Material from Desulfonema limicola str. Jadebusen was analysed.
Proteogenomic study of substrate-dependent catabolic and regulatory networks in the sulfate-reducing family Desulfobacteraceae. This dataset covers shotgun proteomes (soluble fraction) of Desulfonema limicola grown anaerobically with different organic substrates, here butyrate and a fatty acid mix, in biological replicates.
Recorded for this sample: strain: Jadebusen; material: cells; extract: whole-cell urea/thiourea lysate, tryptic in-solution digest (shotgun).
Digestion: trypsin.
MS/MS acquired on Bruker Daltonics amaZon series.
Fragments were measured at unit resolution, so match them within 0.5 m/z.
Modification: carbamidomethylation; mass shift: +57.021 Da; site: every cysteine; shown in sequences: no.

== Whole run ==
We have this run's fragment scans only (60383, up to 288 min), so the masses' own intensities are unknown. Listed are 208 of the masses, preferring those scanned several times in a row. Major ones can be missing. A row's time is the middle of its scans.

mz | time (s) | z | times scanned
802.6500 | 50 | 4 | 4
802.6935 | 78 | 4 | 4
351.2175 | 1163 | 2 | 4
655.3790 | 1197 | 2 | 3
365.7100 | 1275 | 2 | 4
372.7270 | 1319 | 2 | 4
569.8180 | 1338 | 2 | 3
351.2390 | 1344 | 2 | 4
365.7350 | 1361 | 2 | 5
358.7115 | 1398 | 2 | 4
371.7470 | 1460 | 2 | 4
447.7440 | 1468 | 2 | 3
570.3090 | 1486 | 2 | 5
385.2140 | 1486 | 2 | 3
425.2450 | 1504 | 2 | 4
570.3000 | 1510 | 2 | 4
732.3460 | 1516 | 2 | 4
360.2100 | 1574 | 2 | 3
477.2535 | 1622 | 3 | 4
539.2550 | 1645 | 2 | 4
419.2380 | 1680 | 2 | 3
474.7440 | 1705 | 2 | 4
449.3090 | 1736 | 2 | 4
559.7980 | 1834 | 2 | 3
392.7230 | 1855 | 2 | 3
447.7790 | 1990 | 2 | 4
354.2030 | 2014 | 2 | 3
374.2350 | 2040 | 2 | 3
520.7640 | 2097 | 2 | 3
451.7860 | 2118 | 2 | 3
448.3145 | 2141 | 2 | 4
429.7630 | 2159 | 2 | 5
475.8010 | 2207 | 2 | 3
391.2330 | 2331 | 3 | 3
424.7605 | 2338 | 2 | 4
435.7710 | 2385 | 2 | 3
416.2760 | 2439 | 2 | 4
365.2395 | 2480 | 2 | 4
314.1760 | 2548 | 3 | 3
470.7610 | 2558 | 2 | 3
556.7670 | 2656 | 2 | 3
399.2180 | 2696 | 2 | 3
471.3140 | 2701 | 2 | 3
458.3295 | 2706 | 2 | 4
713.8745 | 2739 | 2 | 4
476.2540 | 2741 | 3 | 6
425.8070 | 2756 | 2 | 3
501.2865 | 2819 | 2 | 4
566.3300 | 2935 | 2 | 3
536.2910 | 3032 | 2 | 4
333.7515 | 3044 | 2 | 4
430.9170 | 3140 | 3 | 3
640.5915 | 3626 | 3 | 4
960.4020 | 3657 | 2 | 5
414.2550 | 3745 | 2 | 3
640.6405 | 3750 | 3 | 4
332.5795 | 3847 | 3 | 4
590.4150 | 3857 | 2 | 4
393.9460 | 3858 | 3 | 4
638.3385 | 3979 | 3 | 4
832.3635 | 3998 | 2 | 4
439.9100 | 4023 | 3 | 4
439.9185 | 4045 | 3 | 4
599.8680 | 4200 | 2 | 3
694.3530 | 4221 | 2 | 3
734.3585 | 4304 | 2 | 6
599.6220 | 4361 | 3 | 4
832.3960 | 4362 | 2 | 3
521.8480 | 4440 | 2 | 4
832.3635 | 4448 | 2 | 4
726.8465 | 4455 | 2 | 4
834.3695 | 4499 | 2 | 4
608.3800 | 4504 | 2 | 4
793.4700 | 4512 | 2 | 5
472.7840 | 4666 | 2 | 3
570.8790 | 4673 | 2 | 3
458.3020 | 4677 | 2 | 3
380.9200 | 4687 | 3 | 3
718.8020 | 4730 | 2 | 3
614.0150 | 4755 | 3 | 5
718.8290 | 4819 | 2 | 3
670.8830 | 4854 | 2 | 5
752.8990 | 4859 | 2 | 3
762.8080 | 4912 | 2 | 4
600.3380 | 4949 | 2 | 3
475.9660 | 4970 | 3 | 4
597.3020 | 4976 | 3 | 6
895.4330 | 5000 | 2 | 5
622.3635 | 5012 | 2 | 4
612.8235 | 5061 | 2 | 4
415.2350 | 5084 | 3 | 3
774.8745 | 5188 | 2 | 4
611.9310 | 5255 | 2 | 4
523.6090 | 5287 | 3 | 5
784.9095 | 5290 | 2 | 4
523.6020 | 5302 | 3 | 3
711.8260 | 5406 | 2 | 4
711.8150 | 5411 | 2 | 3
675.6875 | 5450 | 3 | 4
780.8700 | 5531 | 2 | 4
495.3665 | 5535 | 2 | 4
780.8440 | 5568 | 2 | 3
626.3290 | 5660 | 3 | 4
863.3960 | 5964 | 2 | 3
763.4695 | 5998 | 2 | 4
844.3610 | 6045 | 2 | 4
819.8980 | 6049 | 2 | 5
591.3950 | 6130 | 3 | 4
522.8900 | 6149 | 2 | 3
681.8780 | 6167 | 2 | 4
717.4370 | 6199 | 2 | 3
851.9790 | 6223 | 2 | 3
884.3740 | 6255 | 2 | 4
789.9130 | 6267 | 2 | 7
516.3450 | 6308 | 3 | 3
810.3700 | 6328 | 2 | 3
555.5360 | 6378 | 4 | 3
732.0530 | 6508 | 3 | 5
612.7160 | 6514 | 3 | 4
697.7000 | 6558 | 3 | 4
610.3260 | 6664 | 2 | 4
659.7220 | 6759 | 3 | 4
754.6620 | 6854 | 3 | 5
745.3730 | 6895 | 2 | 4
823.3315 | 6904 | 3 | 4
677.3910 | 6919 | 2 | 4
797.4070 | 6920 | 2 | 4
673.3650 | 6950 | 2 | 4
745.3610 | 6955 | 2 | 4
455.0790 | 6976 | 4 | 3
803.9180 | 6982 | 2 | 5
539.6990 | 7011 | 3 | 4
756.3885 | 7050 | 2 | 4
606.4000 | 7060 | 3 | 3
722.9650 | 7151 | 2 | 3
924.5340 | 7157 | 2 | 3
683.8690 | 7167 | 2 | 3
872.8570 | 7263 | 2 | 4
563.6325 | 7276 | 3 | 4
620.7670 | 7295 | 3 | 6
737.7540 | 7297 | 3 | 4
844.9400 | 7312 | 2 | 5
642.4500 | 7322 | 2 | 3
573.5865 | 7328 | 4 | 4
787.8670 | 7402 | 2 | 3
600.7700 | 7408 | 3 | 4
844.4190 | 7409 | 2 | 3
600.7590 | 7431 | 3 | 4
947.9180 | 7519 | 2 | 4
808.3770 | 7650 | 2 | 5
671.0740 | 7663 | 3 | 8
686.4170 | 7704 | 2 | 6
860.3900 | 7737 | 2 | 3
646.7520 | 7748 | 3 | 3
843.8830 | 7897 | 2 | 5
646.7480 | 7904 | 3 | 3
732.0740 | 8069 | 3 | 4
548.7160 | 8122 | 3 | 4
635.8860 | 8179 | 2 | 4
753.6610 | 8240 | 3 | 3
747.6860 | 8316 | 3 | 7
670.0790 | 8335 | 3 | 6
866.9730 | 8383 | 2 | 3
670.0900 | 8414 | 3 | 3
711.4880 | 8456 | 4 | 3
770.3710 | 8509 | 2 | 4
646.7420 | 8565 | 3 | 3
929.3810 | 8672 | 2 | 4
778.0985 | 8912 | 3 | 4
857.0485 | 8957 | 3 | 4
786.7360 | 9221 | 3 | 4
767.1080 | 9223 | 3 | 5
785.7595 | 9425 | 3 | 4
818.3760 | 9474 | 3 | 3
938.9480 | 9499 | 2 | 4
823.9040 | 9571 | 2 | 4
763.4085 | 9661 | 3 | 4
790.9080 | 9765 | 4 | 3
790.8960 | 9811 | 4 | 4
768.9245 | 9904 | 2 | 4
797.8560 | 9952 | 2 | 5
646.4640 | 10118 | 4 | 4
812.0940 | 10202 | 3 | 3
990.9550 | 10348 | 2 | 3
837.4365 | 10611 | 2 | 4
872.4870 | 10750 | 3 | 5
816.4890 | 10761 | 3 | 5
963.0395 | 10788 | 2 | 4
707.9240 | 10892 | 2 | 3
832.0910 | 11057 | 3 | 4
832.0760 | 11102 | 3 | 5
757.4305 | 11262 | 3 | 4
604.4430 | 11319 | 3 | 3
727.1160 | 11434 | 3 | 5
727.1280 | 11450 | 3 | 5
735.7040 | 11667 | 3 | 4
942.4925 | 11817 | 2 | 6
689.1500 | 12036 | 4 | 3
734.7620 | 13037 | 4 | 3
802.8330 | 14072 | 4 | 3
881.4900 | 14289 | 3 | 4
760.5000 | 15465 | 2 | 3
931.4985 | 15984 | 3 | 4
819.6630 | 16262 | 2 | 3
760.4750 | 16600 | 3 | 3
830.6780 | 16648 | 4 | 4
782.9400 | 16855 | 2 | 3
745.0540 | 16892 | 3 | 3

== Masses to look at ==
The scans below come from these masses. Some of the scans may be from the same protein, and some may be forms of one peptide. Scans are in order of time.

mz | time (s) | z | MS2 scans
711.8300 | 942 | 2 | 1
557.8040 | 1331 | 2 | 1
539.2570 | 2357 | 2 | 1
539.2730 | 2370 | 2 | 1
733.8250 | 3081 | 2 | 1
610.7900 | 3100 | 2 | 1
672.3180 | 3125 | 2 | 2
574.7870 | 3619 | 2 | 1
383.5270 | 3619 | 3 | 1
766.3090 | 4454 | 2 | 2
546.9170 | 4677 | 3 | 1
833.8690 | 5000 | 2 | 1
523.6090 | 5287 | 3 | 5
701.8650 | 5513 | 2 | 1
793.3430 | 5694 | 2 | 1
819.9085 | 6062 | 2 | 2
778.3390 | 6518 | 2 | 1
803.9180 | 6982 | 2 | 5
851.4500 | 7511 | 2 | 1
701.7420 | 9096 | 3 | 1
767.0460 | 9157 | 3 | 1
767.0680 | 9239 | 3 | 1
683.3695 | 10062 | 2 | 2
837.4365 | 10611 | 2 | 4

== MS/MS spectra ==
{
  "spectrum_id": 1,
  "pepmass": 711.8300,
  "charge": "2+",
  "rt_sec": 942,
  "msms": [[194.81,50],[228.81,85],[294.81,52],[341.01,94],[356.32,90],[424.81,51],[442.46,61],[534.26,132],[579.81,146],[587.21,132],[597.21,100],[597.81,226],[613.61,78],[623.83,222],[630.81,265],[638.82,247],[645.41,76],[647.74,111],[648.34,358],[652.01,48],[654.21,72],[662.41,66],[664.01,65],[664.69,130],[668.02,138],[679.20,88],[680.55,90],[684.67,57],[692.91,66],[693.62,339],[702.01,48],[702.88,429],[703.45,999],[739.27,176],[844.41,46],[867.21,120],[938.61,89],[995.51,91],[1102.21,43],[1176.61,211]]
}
Best hit: VEQAGGAACHTGHK - 99%
Peak assignments:
- 228.81: b2
- 341.01: y3
- 597.81: y12^2
- 638.82: b13^2
- 662.41: y13^2
- 702.88: precursor-H2O^2
- 739.27: y6
- 844.41: b9
- 938.61: y9
- 995.51: y10
- 1176.61: y12-H2O

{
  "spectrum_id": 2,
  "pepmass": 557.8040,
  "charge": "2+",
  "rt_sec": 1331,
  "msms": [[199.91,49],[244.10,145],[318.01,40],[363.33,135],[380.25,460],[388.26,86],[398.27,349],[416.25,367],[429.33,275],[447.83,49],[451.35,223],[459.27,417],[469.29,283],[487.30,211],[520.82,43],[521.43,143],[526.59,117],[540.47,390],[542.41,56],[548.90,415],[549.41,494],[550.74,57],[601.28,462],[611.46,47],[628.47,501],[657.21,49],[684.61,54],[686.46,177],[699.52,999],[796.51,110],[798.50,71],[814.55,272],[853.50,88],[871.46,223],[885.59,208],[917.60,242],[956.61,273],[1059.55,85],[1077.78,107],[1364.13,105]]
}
Best hit: GTASVAAQQGPK - 99%
Peak assignments:
- 244.10: y2
- 388.26: a5
- 398.27: b5-H2O
- 416.25: b5
- 429.33: y4
- 469.29: b6-H2O
- 487.30: b6
- 548.90: precursor-H2O^2
- 611.46: y6-NH3
- 628.47: y6
- 686.46: b8
- 699.52: y7
- 796.51: b9-H2O
- 798.50: y8
- 814.55: b9
- 853.50: b10-H2O
- 871.46: b10
- 885.59: y9
- 956.61: y10

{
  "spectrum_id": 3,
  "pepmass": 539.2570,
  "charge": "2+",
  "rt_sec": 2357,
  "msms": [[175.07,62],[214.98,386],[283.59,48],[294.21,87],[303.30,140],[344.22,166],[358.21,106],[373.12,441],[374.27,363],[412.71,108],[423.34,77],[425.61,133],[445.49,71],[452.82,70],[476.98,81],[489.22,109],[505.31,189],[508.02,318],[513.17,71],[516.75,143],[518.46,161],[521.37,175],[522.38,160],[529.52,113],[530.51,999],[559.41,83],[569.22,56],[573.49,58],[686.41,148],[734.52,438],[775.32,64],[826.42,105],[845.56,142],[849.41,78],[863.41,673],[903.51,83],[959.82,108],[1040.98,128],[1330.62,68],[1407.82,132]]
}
Best hit: TLETQMAQR - 99%
Peak assignments:
- 175.07: y1
- 303.30: y2
- 344.22: b3
- 374.27: y3
- 423.34: y7-H2O^2
- 489.22: y8^2
- 505.31: y4
- 530.51: precursor-H2O^2
- 573.49: b5
- 686.41: b6-H2O
- 734.52: y6
- 775.32: b7
- 863.41: y7
- 903.51: b8

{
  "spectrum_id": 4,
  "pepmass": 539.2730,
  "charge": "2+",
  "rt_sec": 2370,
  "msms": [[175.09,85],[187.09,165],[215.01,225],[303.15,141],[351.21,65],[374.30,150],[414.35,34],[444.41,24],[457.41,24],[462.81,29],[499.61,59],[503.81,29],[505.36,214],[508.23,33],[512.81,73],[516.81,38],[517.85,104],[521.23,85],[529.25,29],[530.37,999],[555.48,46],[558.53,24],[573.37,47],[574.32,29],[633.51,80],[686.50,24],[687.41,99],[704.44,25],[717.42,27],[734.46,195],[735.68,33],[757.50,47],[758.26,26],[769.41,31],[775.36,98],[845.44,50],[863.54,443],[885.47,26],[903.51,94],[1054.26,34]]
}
Same precursor as scan 3 and at about the same time. Shared peaks include scan 3's b7, b8, y1, y2, y3, y4, y6 and y7.
Best hit: TLETQMAQR - 99%
Peak assignments:
- 175.09: y1
- 187.09: a2
- 215.01: b2
- 303.15: y2
- 374.30: y3
- 505.36: y4
- 530.37: precursor-H2O^2
- 555.48: b5-H2O
- 573.37: b5
- 633.51: y5
- 686.50: b6-H2O
- 687.41: b6-NH3
- 704.44: b6
- 717.42: y6-NH3
- 734.46: y6
- 757.50: b7-H2O
- 775.36: b7
- 845.44: y7-H2O
- 863.54: y7
- 885.47: b8-H2O
- 903.51: b8

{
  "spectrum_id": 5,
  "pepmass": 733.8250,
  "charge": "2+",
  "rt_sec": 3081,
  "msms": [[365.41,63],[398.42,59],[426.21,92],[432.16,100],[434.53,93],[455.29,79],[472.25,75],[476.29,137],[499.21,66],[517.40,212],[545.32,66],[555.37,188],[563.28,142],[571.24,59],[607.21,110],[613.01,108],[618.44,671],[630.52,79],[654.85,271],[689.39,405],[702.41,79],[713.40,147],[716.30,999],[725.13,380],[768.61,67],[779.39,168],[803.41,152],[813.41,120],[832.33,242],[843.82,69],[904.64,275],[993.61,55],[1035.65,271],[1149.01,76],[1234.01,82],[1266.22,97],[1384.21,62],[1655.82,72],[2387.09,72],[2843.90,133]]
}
Best hit: ASCLMTNAPSEASK - 99%
Peak assignments:
- 432.16: b4
- 434.53: y4
- 545.32: b5-H2O
- 563.28: b5
- 618.44: y6
- 654.85: y12^2
- 689.39: y7
- 725.13: precursor-H2O^2
- 803.41: y8
- 832.33: b8-NH3
- 904.64: y9
- 1035.65: y10

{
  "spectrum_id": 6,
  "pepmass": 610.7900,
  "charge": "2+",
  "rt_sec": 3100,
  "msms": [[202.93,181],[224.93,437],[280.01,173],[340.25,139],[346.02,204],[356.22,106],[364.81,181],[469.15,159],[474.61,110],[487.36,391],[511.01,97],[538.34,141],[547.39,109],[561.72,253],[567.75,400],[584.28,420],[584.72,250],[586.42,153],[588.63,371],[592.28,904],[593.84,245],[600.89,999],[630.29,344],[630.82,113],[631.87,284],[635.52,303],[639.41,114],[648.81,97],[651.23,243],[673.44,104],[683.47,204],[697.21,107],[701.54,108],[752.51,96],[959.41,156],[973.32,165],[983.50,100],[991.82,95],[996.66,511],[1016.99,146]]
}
Best hit: SHDETIYLSR - 99%
Peak assignments:
- 224.93: b2
- 340.25: b3
- 469.15: b4
- 538.34: y4
- 567.75: y9^2
- 651.23: y5
- 683.47: b6
- 752.51: y6
- 959.41: b8
- 996.66: y8

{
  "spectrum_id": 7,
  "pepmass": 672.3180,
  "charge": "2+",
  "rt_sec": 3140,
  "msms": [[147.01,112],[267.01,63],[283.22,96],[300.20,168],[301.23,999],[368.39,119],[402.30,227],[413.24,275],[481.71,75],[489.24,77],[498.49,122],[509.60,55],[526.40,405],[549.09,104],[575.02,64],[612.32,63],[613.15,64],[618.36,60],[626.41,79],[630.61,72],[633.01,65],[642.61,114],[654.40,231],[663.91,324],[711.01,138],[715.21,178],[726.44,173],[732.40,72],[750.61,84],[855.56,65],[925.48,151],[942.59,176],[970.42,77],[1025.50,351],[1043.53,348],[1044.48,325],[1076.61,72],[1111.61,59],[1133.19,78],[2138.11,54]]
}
Best hit: CNVDENPITPGK - 99%
Peak assignments:
- 147.01: y1
- 283.22: y3-H2O
- 301.23: y3
- 402.30: y4
- 489.24: b4
- 526.40: y10-H2O^2
- 612.32: y6
- 618.36: b5
- 715.21: b6-NH3
- 726.44: y7
- 732.40: b6
- 855.56: y8
- 925.48: b8-NH3
- 942.59: b8
- 970.42: y9
- 1025.50: b9-H2O
- 1043.53: b9

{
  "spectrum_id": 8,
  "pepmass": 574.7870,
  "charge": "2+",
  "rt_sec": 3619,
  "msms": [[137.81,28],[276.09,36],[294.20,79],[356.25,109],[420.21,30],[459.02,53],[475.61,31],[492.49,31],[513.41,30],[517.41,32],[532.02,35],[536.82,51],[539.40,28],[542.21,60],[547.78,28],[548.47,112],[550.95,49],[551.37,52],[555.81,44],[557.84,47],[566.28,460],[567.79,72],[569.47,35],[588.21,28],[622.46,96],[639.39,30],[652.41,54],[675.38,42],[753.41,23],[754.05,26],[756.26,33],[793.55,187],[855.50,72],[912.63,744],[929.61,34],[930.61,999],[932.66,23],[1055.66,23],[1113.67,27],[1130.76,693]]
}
Best hit: SMHTAEVVFK - 98%
Peak assignments:
- 294.20: y2
- 356.25: b3
- 492.49: y4
- 566.28: precursor-H2O^2
- 639.39: b6-H2O
- 675.38: y6-NH3
- 793.55: y7
- 855.50: b8
- 930.61: y8

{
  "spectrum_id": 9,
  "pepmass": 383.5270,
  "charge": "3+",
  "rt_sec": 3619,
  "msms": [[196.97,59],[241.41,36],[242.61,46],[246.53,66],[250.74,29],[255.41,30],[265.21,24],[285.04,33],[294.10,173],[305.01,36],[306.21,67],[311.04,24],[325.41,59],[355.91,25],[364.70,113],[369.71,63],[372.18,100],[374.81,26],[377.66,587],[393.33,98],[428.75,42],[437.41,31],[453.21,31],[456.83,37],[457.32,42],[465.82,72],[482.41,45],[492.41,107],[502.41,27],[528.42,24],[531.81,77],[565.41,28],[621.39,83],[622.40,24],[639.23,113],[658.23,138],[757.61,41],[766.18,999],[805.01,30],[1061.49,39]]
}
Best hit: SMHTAEVVFK - 99%
Peak assignments:
- 294.10: y2
- 369.71: b7-H2O^2
- 377.66: precursor-H2O^3
- 393.33: y3
- 465.82: y8^2
- 492.41: y4
- 528.42: b5
- 621.39: y5
- 622.40: y5+i
- 639.23: b6-H2O
- 1061.49: y9

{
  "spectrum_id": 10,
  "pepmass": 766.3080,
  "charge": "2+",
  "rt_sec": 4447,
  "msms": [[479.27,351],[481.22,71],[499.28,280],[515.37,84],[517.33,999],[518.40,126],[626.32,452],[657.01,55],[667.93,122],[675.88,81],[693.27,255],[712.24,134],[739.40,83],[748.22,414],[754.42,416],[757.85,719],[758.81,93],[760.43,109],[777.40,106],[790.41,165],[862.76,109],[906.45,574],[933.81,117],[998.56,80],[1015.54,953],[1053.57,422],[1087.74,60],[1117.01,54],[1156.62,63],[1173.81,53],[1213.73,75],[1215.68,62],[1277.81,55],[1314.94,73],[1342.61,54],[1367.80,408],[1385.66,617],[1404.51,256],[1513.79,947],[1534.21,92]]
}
Best hit: KDDGTPYEFCTAQ - 99%
Peak assignments:
- 479.27: y4
- 499.28: b5-H2O
- 517.33: b5
- 518.40: b5+i
- 626.32: y5
- 760.43: b7-NH3
- 777.40: b7
- 906.45: b8
- 998.56: y8-NH3
- 1015.54: y8
- 1053.57: b9
- 1156.62: y10-NH3
- 1213.73: b10
- 1385.66: b12

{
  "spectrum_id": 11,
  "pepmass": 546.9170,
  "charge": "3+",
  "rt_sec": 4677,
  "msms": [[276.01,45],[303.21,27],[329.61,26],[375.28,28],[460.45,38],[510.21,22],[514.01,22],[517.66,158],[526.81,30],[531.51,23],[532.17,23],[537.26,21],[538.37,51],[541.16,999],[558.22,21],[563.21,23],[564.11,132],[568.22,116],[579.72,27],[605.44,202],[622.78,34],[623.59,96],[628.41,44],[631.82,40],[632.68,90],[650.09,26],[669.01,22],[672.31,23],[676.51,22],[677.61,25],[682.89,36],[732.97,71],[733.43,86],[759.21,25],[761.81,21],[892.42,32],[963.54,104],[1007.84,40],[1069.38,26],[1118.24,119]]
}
Best hit: YNVSDAAGNAATEVTR - 99%
Peak assignments:
- 276.01: y2
- 303.21: y5^2
- 375.28: y3
- 517.66: b11^2
- 541.16: precursor-H2O^3
- 568.22: b12^2
- 605.44: y5
- 631.82: y13^2
- 632.68: b13^2
- 676.51: y6
- 732.97: b15^2
- 892.42: b9
- 963.54: b10

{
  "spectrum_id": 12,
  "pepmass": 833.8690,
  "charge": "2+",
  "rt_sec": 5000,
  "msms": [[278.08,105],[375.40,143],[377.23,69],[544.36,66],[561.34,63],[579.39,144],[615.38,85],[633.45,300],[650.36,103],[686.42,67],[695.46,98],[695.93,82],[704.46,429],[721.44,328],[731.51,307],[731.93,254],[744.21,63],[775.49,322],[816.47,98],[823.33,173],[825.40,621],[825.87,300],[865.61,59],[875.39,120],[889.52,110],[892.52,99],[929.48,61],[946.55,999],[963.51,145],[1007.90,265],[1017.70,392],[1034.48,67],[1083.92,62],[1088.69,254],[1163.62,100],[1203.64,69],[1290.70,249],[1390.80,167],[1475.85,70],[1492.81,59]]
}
Best hit: YNVSDAAGNAAEEVTR - 99%
Peak assignments:
- 278.08: b2
- 375.40: y3
- 377.23: b3
- 561.34: b5-H2O
- 579.39: b5
- 615.38: y5-H2O
- 633.45: y5
- 650.36: b6
- 695.46: y14^2
- 704.46: y6
- 721.44: b7
- 775.49: y7
- 825.87: precursor-NH3^2
- 875.39: b9-NH3
- 889.52: y8
- 892.52: b9
- 929.48: y9-NH3
- 946.55: y9
- 963.51: b10
- 1017.70: y10
- 1034.48: b11
- 1088.69: y11
- 1163.62: b12
- 1203.64: y12
- 1290.70: y13
- 1475.85: b15-NH3
- 1492.81: b15

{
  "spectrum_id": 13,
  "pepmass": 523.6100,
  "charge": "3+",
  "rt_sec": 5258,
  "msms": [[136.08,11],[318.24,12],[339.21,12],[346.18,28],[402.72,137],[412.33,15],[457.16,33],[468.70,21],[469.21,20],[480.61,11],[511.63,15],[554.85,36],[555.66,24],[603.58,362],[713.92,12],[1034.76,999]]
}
Best hit: unidentified

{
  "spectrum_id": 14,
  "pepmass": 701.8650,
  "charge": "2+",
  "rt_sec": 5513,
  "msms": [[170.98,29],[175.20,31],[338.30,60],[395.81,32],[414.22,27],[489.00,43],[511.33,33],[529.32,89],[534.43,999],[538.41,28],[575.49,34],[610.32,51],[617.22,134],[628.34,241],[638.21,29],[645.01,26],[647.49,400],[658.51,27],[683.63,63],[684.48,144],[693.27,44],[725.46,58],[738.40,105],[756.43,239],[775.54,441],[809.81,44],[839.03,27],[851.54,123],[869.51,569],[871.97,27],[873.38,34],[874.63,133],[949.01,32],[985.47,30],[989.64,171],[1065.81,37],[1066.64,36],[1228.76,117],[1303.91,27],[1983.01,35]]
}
Best hit: VAGGEDVQLPVYR - 99%
Peak assignments:
- 175.20: y1
- 338.30: y2
- 414.22: b5
- 511.33: b6-H2O
- 529.32: b6
- 534.43: y4
- 610.32: b7-H2O
- 617.22: y11^2
- 628.34: b7
- 647.49: y5
- 738.40: b8-H2O
- 756.43: b8
- 775.54: y6
- 851.54: b9-H2O
- 869.51: b9
- 874.63: y7
- 989.64: y8
- 1065.81: b11
- 1228.76: b12
- 1303.91: y12

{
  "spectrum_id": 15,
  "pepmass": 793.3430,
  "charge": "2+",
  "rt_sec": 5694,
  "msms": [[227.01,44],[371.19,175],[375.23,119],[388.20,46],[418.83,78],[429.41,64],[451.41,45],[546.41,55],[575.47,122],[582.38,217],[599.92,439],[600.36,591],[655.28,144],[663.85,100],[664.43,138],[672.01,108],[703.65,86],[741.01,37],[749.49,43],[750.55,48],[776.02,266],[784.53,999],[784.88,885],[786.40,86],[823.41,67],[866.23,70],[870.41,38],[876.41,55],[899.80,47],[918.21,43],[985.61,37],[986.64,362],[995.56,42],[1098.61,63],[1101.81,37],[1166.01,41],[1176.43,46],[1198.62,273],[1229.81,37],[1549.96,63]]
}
Best hit: no peptide assigned

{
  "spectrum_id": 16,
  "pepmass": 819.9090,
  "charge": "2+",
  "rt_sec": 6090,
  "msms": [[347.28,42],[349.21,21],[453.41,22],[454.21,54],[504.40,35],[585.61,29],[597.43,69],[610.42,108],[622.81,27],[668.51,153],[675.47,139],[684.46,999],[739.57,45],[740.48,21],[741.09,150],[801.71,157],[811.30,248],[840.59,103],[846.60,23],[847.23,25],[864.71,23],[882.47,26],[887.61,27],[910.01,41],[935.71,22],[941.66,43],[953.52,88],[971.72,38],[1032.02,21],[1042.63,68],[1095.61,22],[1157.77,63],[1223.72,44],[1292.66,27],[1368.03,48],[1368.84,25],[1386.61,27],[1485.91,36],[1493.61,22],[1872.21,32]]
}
Best hit: TGLPIDTTTAGTYTVK - 99%
Peak assignments:
- 347.28: y3
- 597.43: b6
- 668.51: y6
- 675.47: y13-H2O^2
- 684.46: y13^2
- 739.57: y7
- 740.48: y7+i
- 741.09: y14^2
- 811.30: precursor-H2O^2
- 840.59: y8
- 882.47: b9-H2O
- 941.66: y9
- 953.52: b10-H2O
- 971.72: b10
- 1042.63: y10
- 1157.77: y11
- 1292.66: b13

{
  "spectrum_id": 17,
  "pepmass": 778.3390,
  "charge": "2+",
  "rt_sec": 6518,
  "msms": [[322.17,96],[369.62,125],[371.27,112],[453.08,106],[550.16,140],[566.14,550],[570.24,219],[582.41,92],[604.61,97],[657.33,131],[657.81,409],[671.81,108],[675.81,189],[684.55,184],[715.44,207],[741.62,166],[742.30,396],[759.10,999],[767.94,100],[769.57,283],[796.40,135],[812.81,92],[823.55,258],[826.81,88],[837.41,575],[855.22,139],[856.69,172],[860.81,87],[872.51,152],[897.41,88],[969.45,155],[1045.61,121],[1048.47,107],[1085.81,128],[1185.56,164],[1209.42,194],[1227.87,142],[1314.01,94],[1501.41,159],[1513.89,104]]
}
Best hit: IEGASENICEMFR - 99%
Peak assignments:
- 322.17: y2
- 371.27: b4
- 453.08: y3
- 582.41: y4
- 657.33: y11^2
- 742.30: y5
- 769.57: precursor-H2O^2
- 796.40: b8-H2O
- 837.41: y6-H2O
- 855.22: y6
- 969.45: y7
- 1185.56: y9

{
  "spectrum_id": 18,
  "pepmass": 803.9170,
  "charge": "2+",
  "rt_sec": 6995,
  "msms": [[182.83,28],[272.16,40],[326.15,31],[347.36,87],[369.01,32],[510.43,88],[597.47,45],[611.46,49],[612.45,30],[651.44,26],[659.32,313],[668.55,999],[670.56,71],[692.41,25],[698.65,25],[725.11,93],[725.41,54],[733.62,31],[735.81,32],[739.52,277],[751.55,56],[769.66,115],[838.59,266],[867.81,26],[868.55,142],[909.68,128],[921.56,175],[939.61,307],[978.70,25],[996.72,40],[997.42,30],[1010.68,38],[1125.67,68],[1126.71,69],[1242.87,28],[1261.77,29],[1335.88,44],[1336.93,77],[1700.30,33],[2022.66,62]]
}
Best hit: TGLPIDTAVAGTYTVK - 99%
Peak assignments:
- 272.16: b3
- 347.36: y3
- 510.43: y4
- 597.47: b6
- 611.46: y5
- 651.44: y6-NH3
- 659.32: y13-H2O^2
- 668.55: y6
- 670.56: a7
- 698.65: b7
- 725.11: y14^2
- 739.52: y7
- 751.55: b8-H2O
- 769.66: b8
- 838.59: y8
- 868.55: b9
- 909.68: y9
- 921.56: b10-H2O
- 939.61: b10
- 978.70: b11-H2O
- 996.72: b11
- 1010.68: y10
- 1125.67: y11
- 1242.87: b13-H2O
- 1335.88: y13

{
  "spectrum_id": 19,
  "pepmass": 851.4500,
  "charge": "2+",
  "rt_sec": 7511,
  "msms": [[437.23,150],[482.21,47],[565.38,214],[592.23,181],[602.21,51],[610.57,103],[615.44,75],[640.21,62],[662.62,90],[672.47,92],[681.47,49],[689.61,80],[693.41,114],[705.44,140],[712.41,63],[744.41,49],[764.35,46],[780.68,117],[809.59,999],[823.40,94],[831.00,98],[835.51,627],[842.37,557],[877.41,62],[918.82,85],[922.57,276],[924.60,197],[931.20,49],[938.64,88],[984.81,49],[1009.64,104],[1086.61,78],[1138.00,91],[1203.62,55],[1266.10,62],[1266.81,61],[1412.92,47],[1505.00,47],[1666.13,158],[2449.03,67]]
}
Best hit: ILIAAQGLGTAQGAFDR - 99%
Peak assignments:
- 437.23: y3
- 482.21: b5
- 565.38: y5
- 592.23: b6-H2O
- 610.57: b6
- 693.41: y6
- 764.35: y7
- 780.68: b8
- 809.59: a9
- 842.37: precursor-H2O^2
- 922.57: y9
- 938.64: b10
- 1009.64: b11
- 1138.00: b12
- 1203.62: y12-NH3
- 1266.10: b14
- 1412.92: b15

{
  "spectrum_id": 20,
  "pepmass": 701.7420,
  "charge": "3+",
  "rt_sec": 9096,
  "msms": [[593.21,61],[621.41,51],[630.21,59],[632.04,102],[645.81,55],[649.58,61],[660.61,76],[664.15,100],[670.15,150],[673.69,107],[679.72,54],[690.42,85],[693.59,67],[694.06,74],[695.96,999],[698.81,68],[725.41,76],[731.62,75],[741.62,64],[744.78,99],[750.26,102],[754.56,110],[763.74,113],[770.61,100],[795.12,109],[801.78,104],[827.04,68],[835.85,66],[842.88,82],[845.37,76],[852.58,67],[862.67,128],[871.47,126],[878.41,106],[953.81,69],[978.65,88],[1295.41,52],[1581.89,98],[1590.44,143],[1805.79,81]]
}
Best hit: no confident match

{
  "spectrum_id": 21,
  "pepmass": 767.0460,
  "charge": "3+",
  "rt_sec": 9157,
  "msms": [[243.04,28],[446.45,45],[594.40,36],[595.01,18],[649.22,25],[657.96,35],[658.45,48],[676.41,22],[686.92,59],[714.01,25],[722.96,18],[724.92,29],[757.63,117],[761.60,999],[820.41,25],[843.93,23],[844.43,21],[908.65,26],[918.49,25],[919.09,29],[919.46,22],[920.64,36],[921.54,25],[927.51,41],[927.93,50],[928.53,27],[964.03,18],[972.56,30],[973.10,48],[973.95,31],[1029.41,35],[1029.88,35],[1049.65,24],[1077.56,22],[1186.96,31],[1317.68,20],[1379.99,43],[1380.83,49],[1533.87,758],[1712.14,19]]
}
Best hit: ELIEELEEKHEYPVDIWK - 99%
Peak assignments:
- 446.45: y3
- 657.96: y10^2
- 757.63: y6
- 820.41: b13^2
- 843.93: y13^2
- 920.64: y7
- 921.54: y7+i
- 927.93: b15^2
- 972.56: y15^2
- 1029.41: y16^2
- 1049.65: y8
- 1186.96: y9
- 1379.99: b11

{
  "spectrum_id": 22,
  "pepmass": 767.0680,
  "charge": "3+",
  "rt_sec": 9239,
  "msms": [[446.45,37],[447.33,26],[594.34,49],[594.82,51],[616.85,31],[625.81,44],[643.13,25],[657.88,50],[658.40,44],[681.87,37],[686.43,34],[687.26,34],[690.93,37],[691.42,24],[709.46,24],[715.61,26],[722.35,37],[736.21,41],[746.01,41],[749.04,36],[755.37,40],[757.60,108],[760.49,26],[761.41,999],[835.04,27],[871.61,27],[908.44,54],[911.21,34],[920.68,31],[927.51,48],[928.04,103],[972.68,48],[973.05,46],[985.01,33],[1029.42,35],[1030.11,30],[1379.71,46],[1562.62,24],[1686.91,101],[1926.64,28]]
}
The same precursor as scan 21. The peaks in common include that scan's b11, b15^2, y3, y6, y7, y10^2, y15^2 and y16^2.
Best hit: ELIEELEEKHEYPVDIWK - 99%
Peak assignments:
- 446.45: y3
- 625.81: b10^2
- 657.88: y10^2
- 709.46: b6-H2O
- 722.35: y11^2
- 757.60: y6
- 761.41: precursor-H2O^3
- 908.44: y14^2
- 920.68: y7
- 927.51: b15^2
- 972.68: y15^2
- 1029.42: y16^2
- 1379.71: b11

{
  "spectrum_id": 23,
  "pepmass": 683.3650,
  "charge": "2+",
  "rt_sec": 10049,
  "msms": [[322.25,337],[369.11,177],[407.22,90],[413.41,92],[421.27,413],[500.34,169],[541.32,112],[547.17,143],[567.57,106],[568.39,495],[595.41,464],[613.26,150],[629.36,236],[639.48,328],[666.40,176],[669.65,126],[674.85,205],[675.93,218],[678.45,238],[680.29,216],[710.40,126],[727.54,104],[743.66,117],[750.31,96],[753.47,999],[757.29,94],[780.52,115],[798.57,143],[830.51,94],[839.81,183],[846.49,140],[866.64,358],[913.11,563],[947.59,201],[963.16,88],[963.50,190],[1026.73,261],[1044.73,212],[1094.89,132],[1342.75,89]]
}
Best hit: EAADLINAFVFR - 99%
Peak assignments:
- 322.25: y2
- 369.11: b4-H2O
- 421.27: y3
- 500.34: b5
- 568.39: y4
- 595.41: b6-H2O
- 613.26: b6
- 639.48: y5
- 710.40: b7-NH3
- 727.54: b7
- 753.47: y6
- 780.52: b8-H2O
- 798.57: b8
- 866.64: y7
- 1026.73: b10-H2O
- 1044.73: b10
- 1094.89: y9

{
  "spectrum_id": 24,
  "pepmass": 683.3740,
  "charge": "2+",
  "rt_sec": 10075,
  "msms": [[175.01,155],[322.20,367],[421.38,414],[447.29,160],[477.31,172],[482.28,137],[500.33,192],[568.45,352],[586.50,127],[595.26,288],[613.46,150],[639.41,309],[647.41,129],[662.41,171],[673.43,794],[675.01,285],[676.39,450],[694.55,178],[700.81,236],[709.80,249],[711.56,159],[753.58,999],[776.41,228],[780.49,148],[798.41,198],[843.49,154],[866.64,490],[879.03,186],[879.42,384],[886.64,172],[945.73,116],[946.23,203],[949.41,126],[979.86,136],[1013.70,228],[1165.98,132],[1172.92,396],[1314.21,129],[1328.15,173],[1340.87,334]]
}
The same precursor as scan 23 and at about the same time. Recurring here: that scan's b6, b8, y2, y3, y4, y5, y6 and y7.
Best hit: EAADLINAFVFR - 99%
Peak assignments:
- 175.01: y1
- 322.20: y2
- 421.38: y3
- 482.28: b5-H2O
- 500.33: b5
- 568.45: y4
- 595.26: b6-H2O
- 613.46: b6
- 639.41: y5
- 753.58: y6
- 780.49: b8-H2O
- 798.41: b8
- 866.64: y7
- 945.73: b9
- 979.86: y8
- 1165.98: y10

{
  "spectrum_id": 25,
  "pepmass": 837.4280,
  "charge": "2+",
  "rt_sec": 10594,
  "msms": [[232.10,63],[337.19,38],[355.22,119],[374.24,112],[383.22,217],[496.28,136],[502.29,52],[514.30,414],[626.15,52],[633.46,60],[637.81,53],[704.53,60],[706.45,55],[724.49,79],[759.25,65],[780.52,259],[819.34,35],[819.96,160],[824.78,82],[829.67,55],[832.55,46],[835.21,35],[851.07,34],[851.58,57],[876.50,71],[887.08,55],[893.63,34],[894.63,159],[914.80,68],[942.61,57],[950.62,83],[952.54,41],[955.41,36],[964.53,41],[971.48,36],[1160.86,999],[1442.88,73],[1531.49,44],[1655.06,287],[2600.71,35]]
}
Best hit: EGDVLPLGIFMQAAGR - 99%
Peak assignments:
- 232.10: y2
- 374.24: y4
- 383.22: b4-H2O
- 496.28: b5-H2O
- 502.29: y5
- 514.30: b5
- 633.46: y6
- 637.81: y12^2
- 706.45: b7-H2O
- 724.49: b7
- 780.52: y7
- 893.63: y8
- 894.63: b9
- 950.62: y9
- 1160.86: y11
- 1442.88: b14

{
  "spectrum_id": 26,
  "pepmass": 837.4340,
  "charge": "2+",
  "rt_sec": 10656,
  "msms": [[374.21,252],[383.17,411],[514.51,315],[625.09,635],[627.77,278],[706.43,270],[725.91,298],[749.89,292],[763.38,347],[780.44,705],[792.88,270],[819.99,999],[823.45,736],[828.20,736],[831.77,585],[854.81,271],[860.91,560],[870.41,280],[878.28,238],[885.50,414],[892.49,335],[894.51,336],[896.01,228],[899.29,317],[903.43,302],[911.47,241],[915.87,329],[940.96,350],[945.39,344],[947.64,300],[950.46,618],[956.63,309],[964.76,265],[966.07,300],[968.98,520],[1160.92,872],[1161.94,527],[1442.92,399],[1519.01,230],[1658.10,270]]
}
The same precursor as scan 25. Recurring here: scan 25's b5, b9, b14, y4, y7, y9 and y11.
Best hit: EGDVLPLGIFMQAAGR - 90%
Peak assignments:
- 374.21: y4
- 383.17: b4-H2O
- 514.51: b5
- 706.43: b7-H2O
- 780.44: y7
- 828.20: precursor-H2O^2
- 894.51: b9
- 950.46: y9
- 1160.92: y11
- 1161.94: y11+i
- 1442.92: b14

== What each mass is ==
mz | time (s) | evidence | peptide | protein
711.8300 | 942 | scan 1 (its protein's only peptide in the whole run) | VEQAGGAACHTGHK | hisI (rests on one peptide)
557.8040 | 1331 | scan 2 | GTASVAAQQGPK | Extracellular solute-binding protein, family 5 (A0A975BEN9)
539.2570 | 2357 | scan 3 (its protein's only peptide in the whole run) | TLETQMAQR | pdxS (rests on one peptide)
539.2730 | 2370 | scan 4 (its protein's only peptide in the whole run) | TLETQMAQR | pdxS (rests on one peptide)
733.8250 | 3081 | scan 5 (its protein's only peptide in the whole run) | ASCLMTNAPSEASK | aspS (rests on one peptide)
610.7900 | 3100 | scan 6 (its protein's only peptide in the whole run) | SHDETIYLSR | DUF4178 (A0A975B7C2) (rests on one peptide)
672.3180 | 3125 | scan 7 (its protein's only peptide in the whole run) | CNVDENPITPGK | trxA2 (rests on one peptide)
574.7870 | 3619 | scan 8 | SMHTAEVVFK | acdA1
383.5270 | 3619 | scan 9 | SMHTAEVVFK | acdA1
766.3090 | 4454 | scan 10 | KDDGTPYEFCTAQ | Immunoglobulin-like fold-containing and DUF5011 (A0A975B4D6)
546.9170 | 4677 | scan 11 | YNVSDAAGNAATEVTR | Immunoglobulin-like fold-containing and DUF5011 (A0A975B4D6)
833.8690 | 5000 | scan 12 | YNVSDAAGNAAEEVTR | Immunoglobulin-like fold-containing and DUF5011 (A0A975B4D6)
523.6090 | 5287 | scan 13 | unlabelled | -
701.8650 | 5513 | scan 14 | VAGGEDVQLPVYR | Penicillin acylase family protein (A0A975GEB5)
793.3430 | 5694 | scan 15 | unlabelled | -
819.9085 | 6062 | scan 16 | TGLPIDTTTAGTYTVK | Immunoglobulin-like fold-containing and DUF5011 (A0A975B4D6)
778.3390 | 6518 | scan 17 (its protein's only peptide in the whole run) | IEGASENICEMFR | STAS domain-containing protein (A0A975B514) (rests on one peptide)
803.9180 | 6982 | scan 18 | TGLPIDTAVAGTYTVK | Immunoglobulin-like fold-containing and DUF5011 (A0A975B4D6)
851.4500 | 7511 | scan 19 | ILIAAQGLGTAQGAFDR | acdA1
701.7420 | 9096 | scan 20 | unlabelled | -
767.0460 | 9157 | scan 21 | ELIEELEEKHEYPVDIWK | acdA1
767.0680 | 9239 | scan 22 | ELIEELEEKHEYPVDIWK | acdA1
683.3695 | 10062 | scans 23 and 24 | EAADLINAFVFR | Immunoglobulin-like fold-containing and DUF5011 (A0A975B4D6)
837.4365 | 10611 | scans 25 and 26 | EGDVLPLGIFMQAAGR | cdhC

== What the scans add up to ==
- Scans 8, 9, 19, 21 and 22: 3 peptides of Acyl-CoA dehydrogenase (acdA1, A0A975B665). These scans cover residues 27-44, 209-218 and 247-263 of its 385 residues.
- Scans 10, 11, 12, 16, 18, 23 and 24: 6 peptides of Immunoglobulin-like fold-containing and DUF5011 (dnl_07800, A0A975B4D6). These scans cover residues 54-65, 218-249, 470-501 and 570-582 of its 582 residues.